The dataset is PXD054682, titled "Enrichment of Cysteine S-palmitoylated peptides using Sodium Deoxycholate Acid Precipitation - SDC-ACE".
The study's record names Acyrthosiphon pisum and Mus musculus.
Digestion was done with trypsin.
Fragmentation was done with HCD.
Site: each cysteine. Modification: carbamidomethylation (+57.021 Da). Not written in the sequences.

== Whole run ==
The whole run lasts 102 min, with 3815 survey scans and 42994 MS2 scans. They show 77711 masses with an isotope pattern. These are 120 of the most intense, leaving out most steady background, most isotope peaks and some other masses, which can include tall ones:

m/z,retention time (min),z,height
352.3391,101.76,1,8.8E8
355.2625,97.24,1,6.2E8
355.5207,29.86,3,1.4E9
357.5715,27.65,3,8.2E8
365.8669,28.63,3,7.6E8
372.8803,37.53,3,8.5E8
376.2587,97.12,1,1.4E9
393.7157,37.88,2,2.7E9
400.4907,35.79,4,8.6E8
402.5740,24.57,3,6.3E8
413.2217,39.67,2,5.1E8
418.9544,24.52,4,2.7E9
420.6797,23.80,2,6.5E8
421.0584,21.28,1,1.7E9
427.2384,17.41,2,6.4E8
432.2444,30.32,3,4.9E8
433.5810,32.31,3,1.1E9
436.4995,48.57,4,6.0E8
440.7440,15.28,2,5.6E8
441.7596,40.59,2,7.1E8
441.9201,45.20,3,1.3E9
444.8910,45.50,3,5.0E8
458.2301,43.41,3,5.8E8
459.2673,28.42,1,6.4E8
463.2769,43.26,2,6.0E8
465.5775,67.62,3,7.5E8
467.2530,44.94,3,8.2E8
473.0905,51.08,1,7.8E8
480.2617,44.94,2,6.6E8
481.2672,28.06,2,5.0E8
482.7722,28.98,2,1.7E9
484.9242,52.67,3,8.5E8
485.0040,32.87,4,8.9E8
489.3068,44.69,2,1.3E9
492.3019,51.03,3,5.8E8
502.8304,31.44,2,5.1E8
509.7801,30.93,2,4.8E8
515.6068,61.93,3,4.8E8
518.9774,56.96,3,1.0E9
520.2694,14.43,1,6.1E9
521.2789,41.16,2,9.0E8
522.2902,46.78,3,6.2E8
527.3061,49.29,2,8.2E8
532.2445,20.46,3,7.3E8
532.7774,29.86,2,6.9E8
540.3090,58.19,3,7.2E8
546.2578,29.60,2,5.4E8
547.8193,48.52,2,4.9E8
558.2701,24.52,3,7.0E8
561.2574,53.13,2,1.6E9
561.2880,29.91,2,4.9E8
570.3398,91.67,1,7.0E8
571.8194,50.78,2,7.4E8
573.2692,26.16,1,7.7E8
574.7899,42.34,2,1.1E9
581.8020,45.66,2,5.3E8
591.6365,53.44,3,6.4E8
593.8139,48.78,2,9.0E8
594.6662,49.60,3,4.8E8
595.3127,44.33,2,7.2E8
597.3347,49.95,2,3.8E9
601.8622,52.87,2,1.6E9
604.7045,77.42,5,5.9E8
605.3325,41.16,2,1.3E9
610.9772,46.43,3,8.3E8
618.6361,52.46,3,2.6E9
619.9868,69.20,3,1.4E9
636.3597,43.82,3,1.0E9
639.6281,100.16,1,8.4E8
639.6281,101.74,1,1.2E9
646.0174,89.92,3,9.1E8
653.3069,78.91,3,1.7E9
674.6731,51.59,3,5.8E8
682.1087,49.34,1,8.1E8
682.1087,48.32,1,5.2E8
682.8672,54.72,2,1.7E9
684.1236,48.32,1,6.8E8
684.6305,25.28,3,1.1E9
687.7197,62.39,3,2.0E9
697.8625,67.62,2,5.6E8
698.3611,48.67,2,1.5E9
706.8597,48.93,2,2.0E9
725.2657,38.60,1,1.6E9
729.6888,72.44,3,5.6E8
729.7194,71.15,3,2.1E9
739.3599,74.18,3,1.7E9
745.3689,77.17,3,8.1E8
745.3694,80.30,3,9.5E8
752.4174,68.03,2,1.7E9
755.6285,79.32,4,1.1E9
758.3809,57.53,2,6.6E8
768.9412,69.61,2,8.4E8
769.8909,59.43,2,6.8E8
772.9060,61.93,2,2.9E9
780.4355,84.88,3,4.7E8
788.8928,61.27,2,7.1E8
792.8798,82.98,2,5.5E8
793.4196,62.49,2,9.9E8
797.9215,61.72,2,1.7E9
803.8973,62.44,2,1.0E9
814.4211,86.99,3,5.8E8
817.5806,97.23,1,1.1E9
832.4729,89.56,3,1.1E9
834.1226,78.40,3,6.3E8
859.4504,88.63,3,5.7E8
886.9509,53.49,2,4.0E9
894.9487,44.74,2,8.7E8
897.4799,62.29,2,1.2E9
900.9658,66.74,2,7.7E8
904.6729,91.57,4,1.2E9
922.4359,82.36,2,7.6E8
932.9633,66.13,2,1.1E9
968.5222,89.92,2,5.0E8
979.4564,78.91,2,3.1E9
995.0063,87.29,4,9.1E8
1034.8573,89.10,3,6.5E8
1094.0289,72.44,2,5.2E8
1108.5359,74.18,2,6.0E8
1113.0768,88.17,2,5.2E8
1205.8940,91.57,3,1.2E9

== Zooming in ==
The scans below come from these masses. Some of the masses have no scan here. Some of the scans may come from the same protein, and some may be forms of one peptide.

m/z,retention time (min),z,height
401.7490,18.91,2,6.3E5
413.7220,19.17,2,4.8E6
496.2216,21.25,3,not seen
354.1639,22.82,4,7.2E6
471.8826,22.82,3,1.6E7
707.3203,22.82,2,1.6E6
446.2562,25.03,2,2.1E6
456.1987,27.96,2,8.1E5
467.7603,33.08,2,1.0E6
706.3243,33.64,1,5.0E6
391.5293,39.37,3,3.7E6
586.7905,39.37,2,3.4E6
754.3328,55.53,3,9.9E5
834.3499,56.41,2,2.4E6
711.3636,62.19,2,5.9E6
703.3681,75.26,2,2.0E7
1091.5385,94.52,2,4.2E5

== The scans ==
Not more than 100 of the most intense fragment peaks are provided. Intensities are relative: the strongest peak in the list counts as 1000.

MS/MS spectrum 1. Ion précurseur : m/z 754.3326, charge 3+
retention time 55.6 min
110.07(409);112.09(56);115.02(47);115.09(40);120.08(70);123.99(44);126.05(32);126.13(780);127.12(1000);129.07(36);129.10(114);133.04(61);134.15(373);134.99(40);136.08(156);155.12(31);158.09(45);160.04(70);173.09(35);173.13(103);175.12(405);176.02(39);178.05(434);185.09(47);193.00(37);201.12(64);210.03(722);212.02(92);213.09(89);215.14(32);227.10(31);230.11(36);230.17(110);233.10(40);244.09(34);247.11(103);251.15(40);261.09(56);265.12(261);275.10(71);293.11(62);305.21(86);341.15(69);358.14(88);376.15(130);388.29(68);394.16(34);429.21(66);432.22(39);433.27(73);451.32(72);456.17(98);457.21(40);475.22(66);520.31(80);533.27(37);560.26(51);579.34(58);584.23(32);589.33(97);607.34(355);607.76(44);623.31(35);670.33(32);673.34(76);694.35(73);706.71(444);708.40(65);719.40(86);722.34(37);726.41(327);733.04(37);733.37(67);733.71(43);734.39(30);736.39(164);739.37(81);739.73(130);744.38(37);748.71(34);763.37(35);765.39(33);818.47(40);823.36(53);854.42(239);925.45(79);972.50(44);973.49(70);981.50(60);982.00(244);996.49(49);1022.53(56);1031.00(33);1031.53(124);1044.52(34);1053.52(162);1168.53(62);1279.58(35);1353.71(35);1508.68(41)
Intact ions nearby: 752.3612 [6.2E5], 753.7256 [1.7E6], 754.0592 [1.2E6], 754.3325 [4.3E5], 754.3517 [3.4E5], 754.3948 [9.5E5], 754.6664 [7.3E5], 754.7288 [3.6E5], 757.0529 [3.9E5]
Peak labels:
y3: 432.22
y4: 533.27
y5: 670.33
y7: 854.42
y8: 925.45
y9: 996.49
y10: 1053.52
y11: 1168.53
y14: 1508.68
b2: 293.11
b3: 394.16
y12-NH3: 1279.58
b2-H2O: 275.10
b3-H2O: 376.15
b4-H2O: 475.22
a2: 265.12
imm(H): 110.07
imm(Y): 136.08
Interpretation: EYTVMEPDQDGAAPSHTHIY [99%]

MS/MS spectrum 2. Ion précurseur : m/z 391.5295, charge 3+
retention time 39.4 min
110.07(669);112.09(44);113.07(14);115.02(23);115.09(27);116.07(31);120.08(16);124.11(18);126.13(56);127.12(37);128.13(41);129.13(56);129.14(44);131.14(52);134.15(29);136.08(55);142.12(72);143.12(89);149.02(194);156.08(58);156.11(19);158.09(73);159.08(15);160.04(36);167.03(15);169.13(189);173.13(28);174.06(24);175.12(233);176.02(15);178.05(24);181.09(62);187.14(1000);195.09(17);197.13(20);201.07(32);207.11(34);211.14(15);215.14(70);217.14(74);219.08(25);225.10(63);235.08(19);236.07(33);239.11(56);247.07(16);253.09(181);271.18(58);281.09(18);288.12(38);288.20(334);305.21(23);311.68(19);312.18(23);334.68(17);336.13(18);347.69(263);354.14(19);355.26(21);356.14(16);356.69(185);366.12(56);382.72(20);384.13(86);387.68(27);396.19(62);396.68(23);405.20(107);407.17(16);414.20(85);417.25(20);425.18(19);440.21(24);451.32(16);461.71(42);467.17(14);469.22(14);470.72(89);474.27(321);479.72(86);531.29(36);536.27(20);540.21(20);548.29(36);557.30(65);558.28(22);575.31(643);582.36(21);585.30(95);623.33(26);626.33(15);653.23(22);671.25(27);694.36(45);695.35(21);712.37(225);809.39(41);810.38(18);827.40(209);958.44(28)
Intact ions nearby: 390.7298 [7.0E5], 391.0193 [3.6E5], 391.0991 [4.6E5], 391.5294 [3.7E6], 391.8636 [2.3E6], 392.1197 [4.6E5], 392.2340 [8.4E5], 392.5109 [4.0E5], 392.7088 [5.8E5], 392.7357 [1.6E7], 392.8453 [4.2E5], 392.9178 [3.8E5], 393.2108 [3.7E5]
Peak labels:
y1: 175.12
y2: 288.20
y3: 417.25
y4: 474.27
y5: 575.31
y6: 712.37
y6²⁺: 356.69
y7: 827.40
y7²⁺: 414.20
y8: 958.44
y8²⁺: 479.72
y9²⁺: 536.27
b2: 215.14
y1-NH3: 158.09
y2-NH3: 271.18
y5-H2O: 557.30
y5-NH3: 558.28
y6-H2O: 694.36
y6-NH3: 695.35
y6-H2O²⁺: 347.69
y7-H2O: 809.39
y7-H2O²⁺: 405.20
y8-H2O²⁺: 470.72
b2-H2O: 197.13
a2: 187.14
int TG: 159.08
int MD-CO: 219.08
int DH-CO: 225.10
int HT: 239.11
int MD: 247.07
int DH: 253.09
int TGE: 288.12
int DHT-H2O: 336.13
int DHT: 354.14
int MDH: 384.13
int HTGE: 425.18
imm(H): 110.07
imm(R-NH3): 112.09
Interpretation: TLMDHTGELR [99%]

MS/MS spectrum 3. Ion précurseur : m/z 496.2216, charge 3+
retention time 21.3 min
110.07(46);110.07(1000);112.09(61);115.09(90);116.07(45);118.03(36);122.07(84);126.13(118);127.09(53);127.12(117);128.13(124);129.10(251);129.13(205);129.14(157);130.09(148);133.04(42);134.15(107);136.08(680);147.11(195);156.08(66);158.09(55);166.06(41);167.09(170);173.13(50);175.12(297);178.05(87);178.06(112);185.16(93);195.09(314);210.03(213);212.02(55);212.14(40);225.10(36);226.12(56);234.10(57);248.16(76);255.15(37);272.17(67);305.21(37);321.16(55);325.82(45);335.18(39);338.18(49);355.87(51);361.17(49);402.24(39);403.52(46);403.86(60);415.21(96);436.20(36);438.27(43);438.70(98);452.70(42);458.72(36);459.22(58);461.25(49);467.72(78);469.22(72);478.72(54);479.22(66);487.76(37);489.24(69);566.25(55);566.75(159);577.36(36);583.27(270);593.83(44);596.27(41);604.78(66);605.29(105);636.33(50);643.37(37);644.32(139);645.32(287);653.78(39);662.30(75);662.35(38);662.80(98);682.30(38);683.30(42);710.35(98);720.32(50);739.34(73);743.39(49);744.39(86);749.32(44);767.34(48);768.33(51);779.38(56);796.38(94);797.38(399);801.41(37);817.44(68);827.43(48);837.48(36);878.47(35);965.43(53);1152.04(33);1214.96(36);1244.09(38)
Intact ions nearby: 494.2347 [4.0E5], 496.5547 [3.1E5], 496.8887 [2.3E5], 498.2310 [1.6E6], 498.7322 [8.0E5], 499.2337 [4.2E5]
Peak labels:
y1: 175.12
y2: 338.18
y3: 469.22
y4: 583.27
y5: 720.32
y8: 965.43
y10²⁺: 604.78
y10³⁺: 403.52
y11²⁺: 662.30
b7: 767.34
b8²⁺: 452.70
y1-NH3: 158.09
y2-NH3: 321.16
y4-NH3: 566.25
y10-NH3²⁺: 596.27
y11-NH3²⁺: 653.78
b7-H2O: 749.32
a7: 739.34
imm(H): 110.07
imm(R-NH3): 112.09
imm(Y): 136.08
y10³⁺ M+1: 403.86
y11²⁺ M+1: 662.80
Interpretation: YDSRSGTHNMYR [99%]

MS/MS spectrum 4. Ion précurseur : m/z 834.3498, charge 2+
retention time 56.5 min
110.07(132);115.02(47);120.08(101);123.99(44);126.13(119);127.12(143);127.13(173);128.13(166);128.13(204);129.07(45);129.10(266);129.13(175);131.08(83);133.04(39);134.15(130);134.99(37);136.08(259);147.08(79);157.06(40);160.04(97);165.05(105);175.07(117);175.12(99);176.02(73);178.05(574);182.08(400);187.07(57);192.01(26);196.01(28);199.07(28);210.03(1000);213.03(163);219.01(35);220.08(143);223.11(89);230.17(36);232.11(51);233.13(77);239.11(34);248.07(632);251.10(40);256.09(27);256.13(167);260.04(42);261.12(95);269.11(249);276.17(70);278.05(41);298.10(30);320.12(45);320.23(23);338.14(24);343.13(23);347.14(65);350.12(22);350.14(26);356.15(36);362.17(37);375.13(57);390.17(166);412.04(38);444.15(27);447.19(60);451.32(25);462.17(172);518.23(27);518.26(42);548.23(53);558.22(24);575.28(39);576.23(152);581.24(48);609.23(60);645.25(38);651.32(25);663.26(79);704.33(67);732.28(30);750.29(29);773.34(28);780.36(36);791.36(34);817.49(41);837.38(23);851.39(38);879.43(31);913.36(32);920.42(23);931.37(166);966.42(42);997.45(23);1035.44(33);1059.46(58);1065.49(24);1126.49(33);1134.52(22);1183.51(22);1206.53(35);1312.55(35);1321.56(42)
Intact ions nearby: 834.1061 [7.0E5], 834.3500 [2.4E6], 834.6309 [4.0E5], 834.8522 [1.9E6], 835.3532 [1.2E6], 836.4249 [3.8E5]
Peak labels:
y1: 182.08
y2: 269.11
y3: 356.15
y8: 931.37
y9: 1059.46
y10: 1206.53
y11: 1321.56
b2: 248.07
b3: 347.14
b4: 462.17
b5: 609.23
b8: 997.45
b9: 1126.49
b10: 1183.51
b11: 1312.55
y2-H2O: 251.10
y3-H2O: 338.14
y8-H2O: 913.36
b4-H2O: 444.15
a2: 220.08
a5: 581.24
int YEG: 350.14
int VDF: 362.17
int CVD: 375.13
int PYE: 390.17
int PYEG: 447.19
int KPYE: 518.26
int PYEGE: 576.23
int PYEGES: 663.26
imm(F): 120.08
imm(C(cam)): 133.04
imm(Y): 136.08
Interpretation: SCVDFKPYEGESSY [99%]

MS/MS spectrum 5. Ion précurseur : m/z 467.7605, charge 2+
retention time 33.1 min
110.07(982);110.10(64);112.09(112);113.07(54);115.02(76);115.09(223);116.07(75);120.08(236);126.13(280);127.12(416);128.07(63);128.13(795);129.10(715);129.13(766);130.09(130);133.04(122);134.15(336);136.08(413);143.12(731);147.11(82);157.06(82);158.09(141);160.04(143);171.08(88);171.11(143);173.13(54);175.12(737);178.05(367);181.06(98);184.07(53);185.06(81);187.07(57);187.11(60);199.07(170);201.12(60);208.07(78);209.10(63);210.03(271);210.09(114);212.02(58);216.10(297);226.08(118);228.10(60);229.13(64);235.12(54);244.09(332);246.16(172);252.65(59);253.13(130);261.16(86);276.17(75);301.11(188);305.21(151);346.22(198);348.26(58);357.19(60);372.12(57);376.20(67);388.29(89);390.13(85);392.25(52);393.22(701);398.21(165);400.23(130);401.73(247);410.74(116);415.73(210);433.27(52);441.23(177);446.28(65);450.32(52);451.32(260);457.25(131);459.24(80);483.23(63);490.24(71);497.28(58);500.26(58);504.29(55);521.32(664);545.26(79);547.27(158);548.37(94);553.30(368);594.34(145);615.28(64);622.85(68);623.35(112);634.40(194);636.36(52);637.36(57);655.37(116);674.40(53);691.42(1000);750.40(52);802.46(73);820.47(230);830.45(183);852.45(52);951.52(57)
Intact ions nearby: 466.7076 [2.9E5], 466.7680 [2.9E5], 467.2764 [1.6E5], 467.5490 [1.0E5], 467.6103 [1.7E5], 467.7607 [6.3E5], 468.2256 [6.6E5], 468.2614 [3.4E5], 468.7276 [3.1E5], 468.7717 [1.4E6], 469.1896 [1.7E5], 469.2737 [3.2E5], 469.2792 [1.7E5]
Peak labels:
y1: 175.12
y2: 246.16
y3: 393.22
y4: 521.32
y4²⁺: 261.16
y5: 634.40
y6: 691.42
y6²⁺: 346.22
y7: 820.47
y7²⁺: 410.74
b2: 244.09
b3: 301.11
y1-NH3: 158.09
y2-NH3: 229.13
y3-NH3: 376.20
y4-NH3: 504.29
y4-NH3²⁺: 252.65
y6-NH3: 674.40
y7-H2O: 802.46
y7-H2O²⁺: 401.73
b2-H2O: 226.08
a2: 216.10
precursor-NH3²⁺: 459.24
int GLKF: 446.28
imm(R-NH3): 112.09
imm(F): 120.08
Interpretation: NEGLKFAR [99%]

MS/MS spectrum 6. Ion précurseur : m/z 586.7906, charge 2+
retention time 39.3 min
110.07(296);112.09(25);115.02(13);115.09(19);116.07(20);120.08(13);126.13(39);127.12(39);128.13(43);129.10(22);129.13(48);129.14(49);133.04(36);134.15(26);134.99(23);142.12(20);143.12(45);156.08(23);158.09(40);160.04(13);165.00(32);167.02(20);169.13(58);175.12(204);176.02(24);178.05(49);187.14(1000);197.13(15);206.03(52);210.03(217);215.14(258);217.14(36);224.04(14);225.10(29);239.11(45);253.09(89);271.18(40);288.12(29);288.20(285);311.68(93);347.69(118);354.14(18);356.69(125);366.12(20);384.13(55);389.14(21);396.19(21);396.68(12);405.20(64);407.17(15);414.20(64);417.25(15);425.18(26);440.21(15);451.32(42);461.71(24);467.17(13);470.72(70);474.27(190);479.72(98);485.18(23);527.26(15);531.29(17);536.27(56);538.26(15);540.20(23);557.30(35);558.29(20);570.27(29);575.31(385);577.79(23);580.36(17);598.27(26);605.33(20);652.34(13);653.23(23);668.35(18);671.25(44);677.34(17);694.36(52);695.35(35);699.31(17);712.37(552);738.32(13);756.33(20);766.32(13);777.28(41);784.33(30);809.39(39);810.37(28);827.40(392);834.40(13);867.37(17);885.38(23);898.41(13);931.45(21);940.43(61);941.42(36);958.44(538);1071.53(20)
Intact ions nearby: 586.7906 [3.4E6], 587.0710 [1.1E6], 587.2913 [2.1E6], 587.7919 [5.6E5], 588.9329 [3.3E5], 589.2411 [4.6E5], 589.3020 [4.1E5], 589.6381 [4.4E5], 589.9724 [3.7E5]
The same neutral mass as scan 2, at another charge and at about the same time. Shared peaks include scan 2's y5, y6, y6²⁺, y7, y7²⁺, y8, y8²⁺ and y9²⁺.
Peak labels:
y1: 175.12
y2: 288.20
y3: 417.25
y4: 474.27
y5: 575.31
y6: 712.37
y6²⁺: 356.69
y7: 827.40
y7²⁺: 414.20
y8: 958.44
y8²⁺: 479.72
y9: 1071.53
y9²⁺: 536.27
b2: 215.14
b5: 598.27
b6: 699.31
b7: 756.33
b8: 885.38
y1-NH3: 158.09
y2-NH3: 271.18
y5-H2O: 557.30
y5-NH3: 558.29
y6-H2O: 694.36
y6-NH3: 695.35
y6-H2O²⁺: 347.69
y7-H2O: 809.39
y7-NH3: 810.37
y7-H2O²⁺: 405.20
y8-H2O: 940.43
y8-NH3: 941.42
y8-H2O²⁺: 470.72
y9-H2O²⁺: 527.26
b2-H2O: 197.13
b7-H2O: 738.32
b8-H2O: 867.37
a2: 187.14
a5: 570.27
precursor-H2O²⁺: 577.79
int DH-CO: 225.10
int HT: 239.11
int DH: 253.09
int TGE: 288.12
int DHT: 354.14
int MDH: 384.13
int HTGE: 425.18
int MDHT: 485.18
imm(H): 110.07
imm(R-NH3): 112.09
Interpretation: TLMDHTGELR [99%]

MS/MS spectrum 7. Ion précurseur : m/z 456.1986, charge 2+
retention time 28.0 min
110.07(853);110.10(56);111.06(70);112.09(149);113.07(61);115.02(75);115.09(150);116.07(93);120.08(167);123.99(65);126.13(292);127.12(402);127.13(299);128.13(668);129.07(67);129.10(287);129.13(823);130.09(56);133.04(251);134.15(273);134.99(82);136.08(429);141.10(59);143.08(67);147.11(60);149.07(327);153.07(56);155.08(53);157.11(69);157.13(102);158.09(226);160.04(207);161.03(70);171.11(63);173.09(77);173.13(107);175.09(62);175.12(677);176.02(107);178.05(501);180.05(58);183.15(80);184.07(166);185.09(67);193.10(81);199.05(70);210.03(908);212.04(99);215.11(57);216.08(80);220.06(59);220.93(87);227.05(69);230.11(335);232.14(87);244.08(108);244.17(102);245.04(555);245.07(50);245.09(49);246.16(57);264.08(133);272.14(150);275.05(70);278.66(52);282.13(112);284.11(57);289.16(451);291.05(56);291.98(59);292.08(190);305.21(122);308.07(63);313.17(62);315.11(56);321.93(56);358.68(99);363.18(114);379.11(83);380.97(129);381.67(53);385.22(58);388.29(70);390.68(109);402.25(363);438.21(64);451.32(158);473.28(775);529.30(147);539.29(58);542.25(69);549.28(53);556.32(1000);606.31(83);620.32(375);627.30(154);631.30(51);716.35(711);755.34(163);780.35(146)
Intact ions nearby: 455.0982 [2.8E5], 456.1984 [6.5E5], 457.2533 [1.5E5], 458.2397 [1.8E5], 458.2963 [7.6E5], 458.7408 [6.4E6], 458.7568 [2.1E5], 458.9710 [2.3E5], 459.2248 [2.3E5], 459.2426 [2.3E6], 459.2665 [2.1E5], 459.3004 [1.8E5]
Peak labels:
y1: 175.12
y2: 232.14
y3: 289.16
y4: 402.25
y5: 473.28
y6: 620.32
y7: 780.35
y7²⁺: 390.68
b2: 292.08
y1-H2O: 157.11
y1-NH3: 158.09
y2-NH3: 215.11
y3-NH3: 272.14
y4-NH3: 385.22
y6-CH4SO: 556.32
y7-CH4SO: 716.35
y7-CH4SO²⁺: 358.68
a2: 264.08
int CM(ox)A: 379.11
imm(R-NH3): 112.09
imm(C(cam)): 133.04
Interpretation: MCM(ox)ALGGR [99%]

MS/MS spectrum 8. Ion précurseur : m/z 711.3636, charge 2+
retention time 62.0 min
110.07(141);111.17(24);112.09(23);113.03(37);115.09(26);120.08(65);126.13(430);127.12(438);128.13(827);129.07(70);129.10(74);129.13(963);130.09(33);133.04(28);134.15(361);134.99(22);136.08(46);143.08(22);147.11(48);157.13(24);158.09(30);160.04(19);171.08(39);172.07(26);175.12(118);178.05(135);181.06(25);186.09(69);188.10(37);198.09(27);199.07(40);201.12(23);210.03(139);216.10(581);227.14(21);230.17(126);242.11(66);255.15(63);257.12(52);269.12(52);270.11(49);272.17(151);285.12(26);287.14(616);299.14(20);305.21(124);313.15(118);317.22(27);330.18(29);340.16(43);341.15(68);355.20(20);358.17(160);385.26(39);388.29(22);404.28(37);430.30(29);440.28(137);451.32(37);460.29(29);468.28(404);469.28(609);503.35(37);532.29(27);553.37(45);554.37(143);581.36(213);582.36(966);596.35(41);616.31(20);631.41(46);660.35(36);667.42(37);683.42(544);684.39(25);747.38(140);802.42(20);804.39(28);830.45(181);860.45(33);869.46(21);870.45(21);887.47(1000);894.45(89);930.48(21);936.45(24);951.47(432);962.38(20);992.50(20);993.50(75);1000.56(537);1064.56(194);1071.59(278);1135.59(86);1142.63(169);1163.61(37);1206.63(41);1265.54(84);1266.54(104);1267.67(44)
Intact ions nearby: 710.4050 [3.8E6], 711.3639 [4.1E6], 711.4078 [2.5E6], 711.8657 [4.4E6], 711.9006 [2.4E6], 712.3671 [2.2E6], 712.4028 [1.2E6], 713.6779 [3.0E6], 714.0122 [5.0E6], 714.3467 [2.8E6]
Peak labels:
y1: 175.12
y2: 272.17
y3: 385.26
y4: 532.29
y5: 660.35
y6: 747.38
y7: 894.45
y8: 951.47
y9: 1064.56
y10: 1135.59
y11: 1206.63
b2: 216.10
b3: 287.14
b4: 358.17
y1-NH3: 158.09
y2-NH3: 255.15
y5-CH4SO: 596.35
y7-CH4SO: 830.45
y8-CH4SO: 887.47
y9-CH4SO: 1000.56
y10-CH4SO: 1071.59
y11-CH4SO: 1142.63
b2-H2O: 198.09
b2-NH3: 199.07
b3-H2O: 269.12
b3-NH3: 270.11
b4-H2O: 340.16
b4-NH3: 341.15
a2: 188.10
a4: 330.18
int NAA: 257.12
imm(R-NH3): 112.09
imm(F): 120.08
Interpretation: TNAALGFSQM(ox)LPR [99%]

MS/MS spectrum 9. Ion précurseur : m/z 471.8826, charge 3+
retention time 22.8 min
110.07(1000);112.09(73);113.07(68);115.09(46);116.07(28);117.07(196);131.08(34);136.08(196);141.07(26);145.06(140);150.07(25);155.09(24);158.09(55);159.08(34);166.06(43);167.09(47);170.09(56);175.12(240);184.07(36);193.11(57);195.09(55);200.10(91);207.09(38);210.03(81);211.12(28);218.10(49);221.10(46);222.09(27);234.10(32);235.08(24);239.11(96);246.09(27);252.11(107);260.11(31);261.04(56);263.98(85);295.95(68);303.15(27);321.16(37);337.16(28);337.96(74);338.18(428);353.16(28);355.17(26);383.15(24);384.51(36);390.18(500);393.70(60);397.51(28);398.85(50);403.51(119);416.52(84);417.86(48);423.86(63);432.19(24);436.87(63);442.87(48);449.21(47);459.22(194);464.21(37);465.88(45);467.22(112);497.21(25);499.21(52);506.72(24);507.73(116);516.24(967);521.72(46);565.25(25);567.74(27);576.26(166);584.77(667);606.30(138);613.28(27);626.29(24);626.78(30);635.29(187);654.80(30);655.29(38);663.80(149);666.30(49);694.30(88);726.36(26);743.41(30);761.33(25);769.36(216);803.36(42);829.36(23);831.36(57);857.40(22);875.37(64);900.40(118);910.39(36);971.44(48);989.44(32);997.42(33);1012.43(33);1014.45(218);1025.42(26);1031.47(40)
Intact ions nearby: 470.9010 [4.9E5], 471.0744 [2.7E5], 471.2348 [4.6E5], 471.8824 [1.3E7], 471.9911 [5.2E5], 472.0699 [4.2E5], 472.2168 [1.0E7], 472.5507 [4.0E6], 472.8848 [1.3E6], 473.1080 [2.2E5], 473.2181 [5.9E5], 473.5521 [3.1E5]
Peak labels:
y1: 175.12
y2: 338.18
y3: 467.22
y5²⁺: 393.70
y6²⁺: 459.22
y7: 1031.47
y7²⁺: 516.24
y8²⁺: 584.77
y8³⁺: 390.18
y9²⁺: 635.29
y9³⁺: 423.86
y10²⁺: 663.80
y10³⁺: 442.87
b2: 145.06
b5: 497.21
y1-NH3: 158.09
y2-NH3: 321.16
y3-H2O: 449.21
y4-NH3: 606.30
y5-NH3: 769.36
y6-NH3: 900.40
y7-NH3: 1014.45
y7-NH3²⁺: 507.73
y8-NH3²⁺: 576.26
y9-H2O²⁺: 626.29
y9-NH3²⁺: 626.78
y10-H2O²⁺: 654.80
y10-NH3²⁺: 655.29
a2: 117.07
precursor-H2O³⁺: 465.88
int GT-CO: 131.08
int GT-H2O: 141.07
int GT: 159.08
int TH-CO: 211.12
int NM-CO: 218.10
int TH-H2O: 221.10
int TH: 239.11
int NM: 246.09
int HN: 252.11
int THN: 353.16
int HNM: 383.15
int NMYR: 565.25
imm(H): 110.07
imm(R-NH3): 112.09
imm(Y): 136.08
Interpretation: SGTHNMYREYR [99%]

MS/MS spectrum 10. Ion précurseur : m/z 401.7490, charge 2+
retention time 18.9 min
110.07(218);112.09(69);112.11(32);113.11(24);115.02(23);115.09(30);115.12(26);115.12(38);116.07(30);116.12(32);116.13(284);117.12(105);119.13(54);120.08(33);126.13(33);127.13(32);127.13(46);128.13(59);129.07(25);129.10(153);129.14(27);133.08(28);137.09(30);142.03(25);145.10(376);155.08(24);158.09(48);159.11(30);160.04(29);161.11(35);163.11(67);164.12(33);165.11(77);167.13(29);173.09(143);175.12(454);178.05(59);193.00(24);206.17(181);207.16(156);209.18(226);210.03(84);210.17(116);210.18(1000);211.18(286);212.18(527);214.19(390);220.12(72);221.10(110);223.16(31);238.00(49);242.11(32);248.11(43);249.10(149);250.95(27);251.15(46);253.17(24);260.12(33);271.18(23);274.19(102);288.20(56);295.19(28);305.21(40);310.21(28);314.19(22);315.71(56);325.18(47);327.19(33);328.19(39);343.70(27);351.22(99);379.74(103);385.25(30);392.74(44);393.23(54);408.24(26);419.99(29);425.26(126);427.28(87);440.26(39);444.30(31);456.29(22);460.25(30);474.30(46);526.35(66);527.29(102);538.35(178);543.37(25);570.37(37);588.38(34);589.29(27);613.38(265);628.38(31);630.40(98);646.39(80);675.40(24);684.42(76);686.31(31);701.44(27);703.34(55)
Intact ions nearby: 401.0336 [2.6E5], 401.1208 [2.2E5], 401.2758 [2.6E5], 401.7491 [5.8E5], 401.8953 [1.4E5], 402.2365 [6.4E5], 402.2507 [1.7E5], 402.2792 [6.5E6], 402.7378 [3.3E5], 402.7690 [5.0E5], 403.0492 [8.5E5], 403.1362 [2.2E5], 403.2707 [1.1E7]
Peak labels:
y1: 175.12
y3: 444.30
y4: 543.37
y5: 630.40
y5²⁺: 315.71
y6: 701.44
y6²⁺: 351.22
b2: 173.09
b3: 260.12
b6: 628.38
y1-NH3: 158.09
y2-NH3: 314.19
y3-NH3: 427.28
y4-NH3: 526.35
y5-NH3: 613.38
y6-NH3: 684.42
b2-H2O: 155.08
b3-H2O: 242.11
a2: 145.10
precursor-H2O²⁺: 392.74
int SVLR: 456.29
imm(R-NH3): 112.09
Interpretation: TASVLRR [95%]

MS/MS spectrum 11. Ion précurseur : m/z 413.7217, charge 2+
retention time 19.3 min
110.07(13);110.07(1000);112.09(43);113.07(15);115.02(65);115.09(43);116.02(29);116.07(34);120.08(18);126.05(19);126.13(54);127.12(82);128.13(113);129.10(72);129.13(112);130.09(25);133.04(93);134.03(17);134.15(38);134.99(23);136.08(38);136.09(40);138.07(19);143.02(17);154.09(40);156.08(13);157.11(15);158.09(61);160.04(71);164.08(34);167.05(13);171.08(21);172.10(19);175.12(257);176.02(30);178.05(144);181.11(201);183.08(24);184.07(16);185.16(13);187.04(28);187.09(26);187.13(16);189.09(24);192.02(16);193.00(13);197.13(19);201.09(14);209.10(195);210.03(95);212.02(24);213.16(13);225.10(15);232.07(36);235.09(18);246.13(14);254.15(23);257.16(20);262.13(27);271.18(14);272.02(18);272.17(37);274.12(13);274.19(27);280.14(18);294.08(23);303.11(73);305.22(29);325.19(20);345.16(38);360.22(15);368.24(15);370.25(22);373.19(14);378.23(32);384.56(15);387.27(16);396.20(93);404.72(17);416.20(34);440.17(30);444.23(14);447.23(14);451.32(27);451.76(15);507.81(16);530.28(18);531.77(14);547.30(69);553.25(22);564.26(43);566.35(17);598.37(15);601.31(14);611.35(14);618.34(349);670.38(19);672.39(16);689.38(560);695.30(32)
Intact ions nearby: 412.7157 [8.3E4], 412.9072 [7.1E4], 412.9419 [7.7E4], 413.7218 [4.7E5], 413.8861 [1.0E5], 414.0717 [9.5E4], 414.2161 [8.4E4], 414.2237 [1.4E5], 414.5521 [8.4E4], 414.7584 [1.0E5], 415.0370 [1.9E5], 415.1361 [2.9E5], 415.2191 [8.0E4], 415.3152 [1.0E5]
Peak labels:
y1: 175.12
y2: 274.19
y3: 387.27
y4: 547.30
y5: 618.34
y6: 689.38
b2: 209.10
b3: 280.14
b4: 440.17
b5: 553.25
y1-H2O: 157.11
y1-NH3: 158.09
y2-NH3: 257.16
y3-NH3: 370.25
y4-NH3: 530.28
y5-NH3: 601.31
b3-H2O: 262.13
a2: 181.11
precursor-H2O²⁺: 404.72
int LV-CO: 185.16
int LV: 213.16
int AC: 232.07
int CL-CO: 246.13
int CL: 274.12
int AAC: 303.11
int ACL: 345.16
int CLV: 373.19
int AACL: 416.20
int ACLV: 444.23
imm(H): 110.07
imm(R-NH3): 112.09
imm(C(cam)): 133.04
Interpretation: HAACLVR [99%]

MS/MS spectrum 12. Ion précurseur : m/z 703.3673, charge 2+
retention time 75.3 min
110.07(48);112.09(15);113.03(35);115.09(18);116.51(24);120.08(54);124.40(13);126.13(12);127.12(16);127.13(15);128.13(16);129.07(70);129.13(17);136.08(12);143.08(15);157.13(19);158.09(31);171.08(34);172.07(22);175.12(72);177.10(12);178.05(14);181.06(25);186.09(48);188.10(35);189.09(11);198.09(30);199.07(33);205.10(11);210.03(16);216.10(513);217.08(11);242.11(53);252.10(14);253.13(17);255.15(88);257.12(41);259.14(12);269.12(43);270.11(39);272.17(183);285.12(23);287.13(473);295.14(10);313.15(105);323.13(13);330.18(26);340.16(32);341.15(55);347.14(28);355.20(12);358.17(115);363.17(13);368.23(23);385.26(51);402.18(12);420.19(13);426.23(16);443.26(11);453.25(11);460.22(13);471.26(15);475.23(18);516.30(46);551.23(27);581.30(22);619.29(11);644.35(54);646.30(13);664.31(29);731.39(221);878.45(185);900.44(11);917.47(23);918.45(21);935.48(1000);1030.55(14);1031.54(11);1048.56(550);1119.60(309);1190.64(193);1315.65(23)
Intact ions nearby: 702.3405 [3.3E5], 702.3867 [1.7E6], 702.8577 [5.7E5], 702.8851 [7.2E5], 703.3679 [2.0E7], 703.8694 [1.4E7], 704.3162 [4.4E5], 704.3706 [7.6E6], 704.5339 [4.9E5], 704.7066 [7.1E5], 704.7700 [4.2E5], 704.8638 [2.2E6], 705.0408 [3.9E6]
Compared with scan 8, this peptide measures about 15.99 Da lighter. The peaks in common include that scan's b2, b3, b4, y1, y2 and y3. Shifted by that mass: scan 8's y4 to 516.30, y5 to 644.35, y6 to 731.39, y7 to 878.45, y8 to 935.48.
Peak labels:
y1: 175.12
y2: 272.17
y3: 385.26
y4: 516.30
y5: 644.35
y6: 731.39
y7: 878.45
y8: 935.48
y9: 1048.56
y10: 1119.60
y11: 1190.64
b2: 216.10
b3: 287.13
b4: 358.17
b5: 471.26
y1-NH3: 158.09
y2-NH3: 255.15
y3-NH3: 368.23
y8-H2O: 917.47
y8-NH3: 918.45
y9-H2O: 1030.55
y9-NH3: 1031.54
b2-H2O: 198.09
b2-NH3: 199.07
b3-H2O: 269.12
b3-NH3: 270.11
b4-H2O: 340.16
b4-NH3: 341.15
b5-H2O: 453.25
a2: 188.10
a3: 259.14
a4: 330.18
a5: 443.26
int AA-CO: 115.09
int AA: 143.08
int GF-CO: 177.10
int NA: 186.09
int GF: 205.10
int NAA: 257.12
int SQM: 347.14
int FSQ: 363.17
int GFSQ: 420.19
int SQML: 460.22
imm(R-NH3): 112.09
imm(F): 120.08
Interpretation: TNAALGFSQMLPR [99%]

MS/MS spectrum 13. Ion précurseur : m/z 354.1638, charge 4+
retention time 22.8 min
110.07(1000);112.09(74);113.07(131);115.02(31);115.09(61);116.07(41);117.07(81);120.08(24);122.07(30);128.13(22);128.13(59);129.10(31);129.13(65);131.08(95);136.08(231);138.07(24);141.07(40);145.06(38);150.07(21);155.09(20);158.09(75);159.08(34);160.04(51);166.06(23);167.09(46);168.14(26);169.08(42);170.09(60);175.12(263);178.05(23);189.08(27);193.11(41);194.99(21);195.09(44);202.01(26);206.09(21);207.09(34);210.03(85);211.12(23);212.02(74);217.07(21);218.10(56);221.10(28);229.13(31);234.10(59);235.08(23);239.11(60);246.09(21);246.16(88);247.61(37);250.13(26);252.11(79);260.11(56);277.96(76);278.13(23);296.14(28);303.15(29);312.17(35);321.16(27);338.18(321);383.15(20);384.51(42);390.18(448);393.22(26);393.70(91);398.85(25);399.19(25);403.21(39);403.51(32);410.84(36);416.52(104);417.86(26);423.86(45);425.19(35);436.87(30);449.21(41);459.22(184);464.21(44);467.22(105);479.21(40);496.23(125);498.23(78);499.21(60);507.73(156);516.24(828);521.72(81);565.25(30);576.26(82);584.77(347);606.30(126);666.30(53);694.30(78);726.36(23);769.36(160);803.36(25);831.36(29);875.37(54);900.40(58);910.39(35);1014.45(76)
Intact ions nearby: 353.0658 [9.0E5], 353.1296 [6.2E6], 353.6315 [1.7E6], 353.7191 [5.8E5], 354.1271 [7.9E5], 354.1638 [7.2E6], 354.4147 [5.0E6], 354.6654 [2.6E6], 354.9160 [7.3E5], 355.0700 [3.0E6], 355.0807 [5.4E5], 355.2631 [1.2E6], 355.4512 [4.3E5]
Same neutral mass as scan 9, in a different charge state and at about the same time. Shared peaks include scan 9's y2, y3, y5²⁺, y6²⁺, y7²⁺, y8²⁺, y8³⁺ and y9³⁺.
Peak labels:
y1: 175.12
y2: 338.18
y3: 467.22
y4²⁺: 312.17
y5²⁺: 393.70
y6²⁺: 459.22
y7²⁺: 516.24
y8²⁺: 584.77
y8³⁺: 390.18
y9³⁺: 423.86
b2: 145.06
y1-NH3: 158.09
y2-NH3: 321.16
y3-H2O: 449.21
y4-NH3: 606.30
y5-NH3: 769.36
y6-NH3: 900.40
y7-NH3: 1014.45
y7-NH3²⁺: 507.73
y8-NH3²⁺: 576.26
a2: 117.07
int GT-CO: 131.08
int GT-H2O: 141.07
int GT: 159.08
int TH-CO: 211.12
int NM-CO: 218.10
int TH-H2O: 221.10
int TH: 239.11
int NM: 246.09
int HN: 252.11
int GTH-H2O: 278.13
int GTH: 296.14
int HNM: 383.15
int NMYR: 565.25
imm(H): 110.07
imm(R-NH3): 112.09
imm(Y): 136.08
Interpretation: SGTHNMYREYR [99%]

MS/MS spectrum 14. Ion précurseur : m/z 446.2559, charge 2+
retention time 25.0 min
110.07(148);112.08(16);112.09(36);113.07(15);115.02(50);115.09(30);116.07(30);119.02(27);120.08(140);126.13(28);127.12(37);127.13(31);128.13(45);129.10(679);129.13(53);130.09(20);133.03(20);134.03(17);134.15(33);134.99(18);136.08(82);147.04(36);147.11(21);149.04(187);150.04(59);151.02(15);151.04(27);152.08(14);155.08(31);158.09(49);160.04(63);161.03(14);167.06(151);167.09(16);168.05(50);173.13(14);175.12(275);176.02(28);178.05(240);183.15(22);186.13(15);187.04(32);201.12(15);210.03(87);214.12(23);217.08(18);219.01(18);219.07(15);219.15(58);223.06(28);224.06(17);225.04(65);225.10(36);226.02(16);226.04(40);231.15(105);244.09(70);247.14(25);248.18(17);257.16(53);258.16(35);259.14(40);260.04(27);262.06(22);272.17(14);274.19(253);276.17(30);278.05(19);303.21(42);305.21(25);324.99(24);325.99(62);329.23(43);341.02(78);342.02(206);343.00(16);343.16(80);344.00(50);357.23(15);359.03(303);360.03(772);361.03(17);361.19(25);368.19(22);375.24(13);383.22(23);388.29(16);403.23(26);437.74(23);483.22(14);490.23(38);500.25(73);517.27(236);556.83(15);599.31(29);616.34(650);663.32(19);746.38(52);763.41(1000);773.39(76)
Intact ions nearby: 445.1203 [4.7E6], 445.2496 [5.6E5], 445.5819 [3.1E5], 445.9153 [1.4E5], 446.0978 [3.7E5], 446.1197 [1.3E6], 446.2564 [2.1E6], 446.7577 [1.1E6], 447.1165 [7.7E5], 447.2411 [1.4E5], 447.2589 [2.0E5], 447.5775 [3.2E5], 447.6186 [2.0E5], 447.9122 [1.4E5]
Peak labels:
y1: 175.12
y2: 274.19
y3: 403.23
y4: 517.27
y5: 616.34
y6: 763.41
b2: 276.17
b3: 375.24
y1-NH3: 158.09
y2-NH3: 257.16
y4-NH3: 500.25
y5-NH3: 599.31
y6-NH3: 746.38
b2-H2O: 258.16
b3-H2O: 357.23
a2: 248.18
precursor-NH3²⁺: 437.74
int VNE: 343.16
int FVN: 361.19
int FVNE: 490.23
imm(R-NH3): 112.09
imm(F): 120.08
Interpretation: KFVNEVR [95%]

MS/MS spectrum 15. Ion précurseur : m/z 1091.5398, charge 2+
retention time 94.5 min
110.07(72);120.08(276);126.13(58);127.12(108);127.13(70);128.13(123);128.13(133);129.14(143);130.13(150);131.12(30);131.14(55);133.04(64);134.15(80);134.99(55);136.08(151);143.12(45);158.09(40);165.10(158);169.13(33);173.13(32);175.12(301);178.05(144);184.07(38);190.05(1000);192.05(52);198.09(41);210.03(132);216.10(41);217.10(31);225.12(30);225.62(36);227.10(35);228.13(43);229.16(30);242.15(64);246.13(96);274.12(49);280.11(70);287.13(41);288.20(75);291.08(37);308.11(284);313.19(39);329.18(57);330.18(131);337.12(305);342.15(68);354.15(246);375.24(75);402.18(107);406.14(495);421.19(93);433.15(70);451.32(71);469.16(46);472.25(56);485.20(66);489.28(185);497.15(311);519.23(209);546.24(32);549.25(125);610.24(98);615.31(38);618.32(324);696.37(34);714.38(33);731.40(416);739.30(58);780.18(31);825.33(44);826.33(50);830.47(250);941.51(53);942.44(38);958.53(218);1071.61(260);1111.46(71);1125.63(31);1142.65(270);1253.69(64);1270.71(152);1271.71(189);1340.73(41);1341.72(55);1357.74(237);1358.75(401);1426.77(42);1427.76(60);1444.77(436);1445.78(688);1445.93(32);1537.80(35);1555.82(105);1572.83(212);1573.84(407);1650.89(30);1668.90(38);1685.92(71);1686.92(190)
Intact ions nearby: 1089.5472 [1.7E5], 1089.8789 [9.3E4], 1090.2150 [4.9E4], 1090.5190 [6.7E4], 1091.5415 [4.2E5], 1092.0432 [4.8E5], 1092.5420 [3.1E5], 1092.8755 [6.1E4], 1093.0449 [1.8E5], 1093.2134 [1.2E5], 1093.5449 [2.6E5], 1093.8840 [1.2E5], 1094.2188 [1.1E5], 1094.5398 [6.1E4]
Peak labels:
y1: 175.12
y2: 288.20
y3: 375.24
y4: 489.28
y5: 618.32
y6: 731.40
y7: 830.47
y8: 958.53
y9: 1071.61
y10: 1142.65
y11: 1270.71
y12: 1357.74
y13: 1444.77
y14: 1572.83
y15: 1685.92
b1: 190.05
b2: 337.12
b3: 497.15
b4: 610.24
b6: 825.33
b9: 1111.46
y1-NH3: 158.09
y4-NH3: 472.25
y6-NH3: 714.38
y8-NH3: 941.51
y10-NH3: 1125.63
y11-NH3: 1253.69
y13-H2O: 1426.77
y14-NH3: 1555.82
y15-NH3: 1668.90
b3-CH4SO: 433.15
b4-CH4SO: 546.24
a3: 469.16
int QS-H2O: 198.09
int QS: 216.10
int QV: 228.13
int LQ: 242.15
int CL-CO: 246.13
int CL: 274.12
int FC-CO: 280.11
int SQA: 287.13
int FC: 308.11
int QAL: 313.19
int LQS: 329.18
int CLQ: 402.18
int FCL: 421.19
int FCLQ: 549.25
imm(F): 120.08
imm(C(cam)): 133.04
y11 M+1: 1271.71
y13 M+1: 1445.78
Interpretation: (ac)-M(ox)FCLQSSQALQVLENSLR [99%]

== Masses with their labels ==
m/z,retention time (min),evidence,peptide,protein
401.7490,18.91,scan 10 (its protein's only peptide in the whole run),TASVLRR,Oxnad1 (rests on one peptide)
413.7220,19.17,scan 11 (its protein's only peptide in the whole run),HAACLVR,Scrib (rests on one peptide)
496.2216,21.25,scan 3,YDSRSGTHNMYR,Rpl18a
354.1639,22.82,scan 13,SGTHNMYREYR,Rpl18a
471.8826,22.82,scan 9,SGTHNMYREYR,Rpl18a
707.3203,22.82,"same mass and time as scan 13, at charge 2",SGTHNMYREYR,Rpl18a
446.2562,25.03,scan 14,KFVNEVR,Atp6v0a1 (or a close relative)
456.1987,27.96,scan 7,MCM(ox)ALGGR,Spg7
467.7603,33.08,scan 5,NEGLKFAR,Rab18
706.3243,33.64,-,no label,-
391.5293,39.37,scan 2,TLMDHTGELR,Keg1
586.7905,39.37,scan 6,TLMDHTGELR,Keg1
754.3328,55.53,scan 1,EYTVMEPDQDGAAPSHTHIY,Nid1
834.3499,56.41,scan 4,SCVDFKPYEGESSY,Mep1a
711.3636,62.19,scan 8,TNAALGFSQM(ox)LPR,Spg7
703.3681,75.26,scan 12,TNAALGFSQMLPR,Spg7
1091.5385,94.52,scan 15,(ac)-M(ox)FCLQSSQALQVLENSLR,Keg1

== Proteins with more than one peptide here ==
- Scans 2, 6 and 15: 2 peptides of Glycine N-acyltransferase-like protein Keg1 (Keg1, Q9DCY0). These scans cover residues 1-18 and 219-228 of its 295 residues.
- Scans 3, 9 and 13: 2 peptides of Large ribosomal subunit protein eL20 (Rpl18a, P62717). These scans cover residues 84-98 of its 176 residues.
- Scans 7, 8 and 12: 2 peptides of Mitochondrial inner membrane m-AAA protease component paraplegin (Spg7, Q3ULF4). These scans cover residues 600-612 and 626-633 of its 781 residues.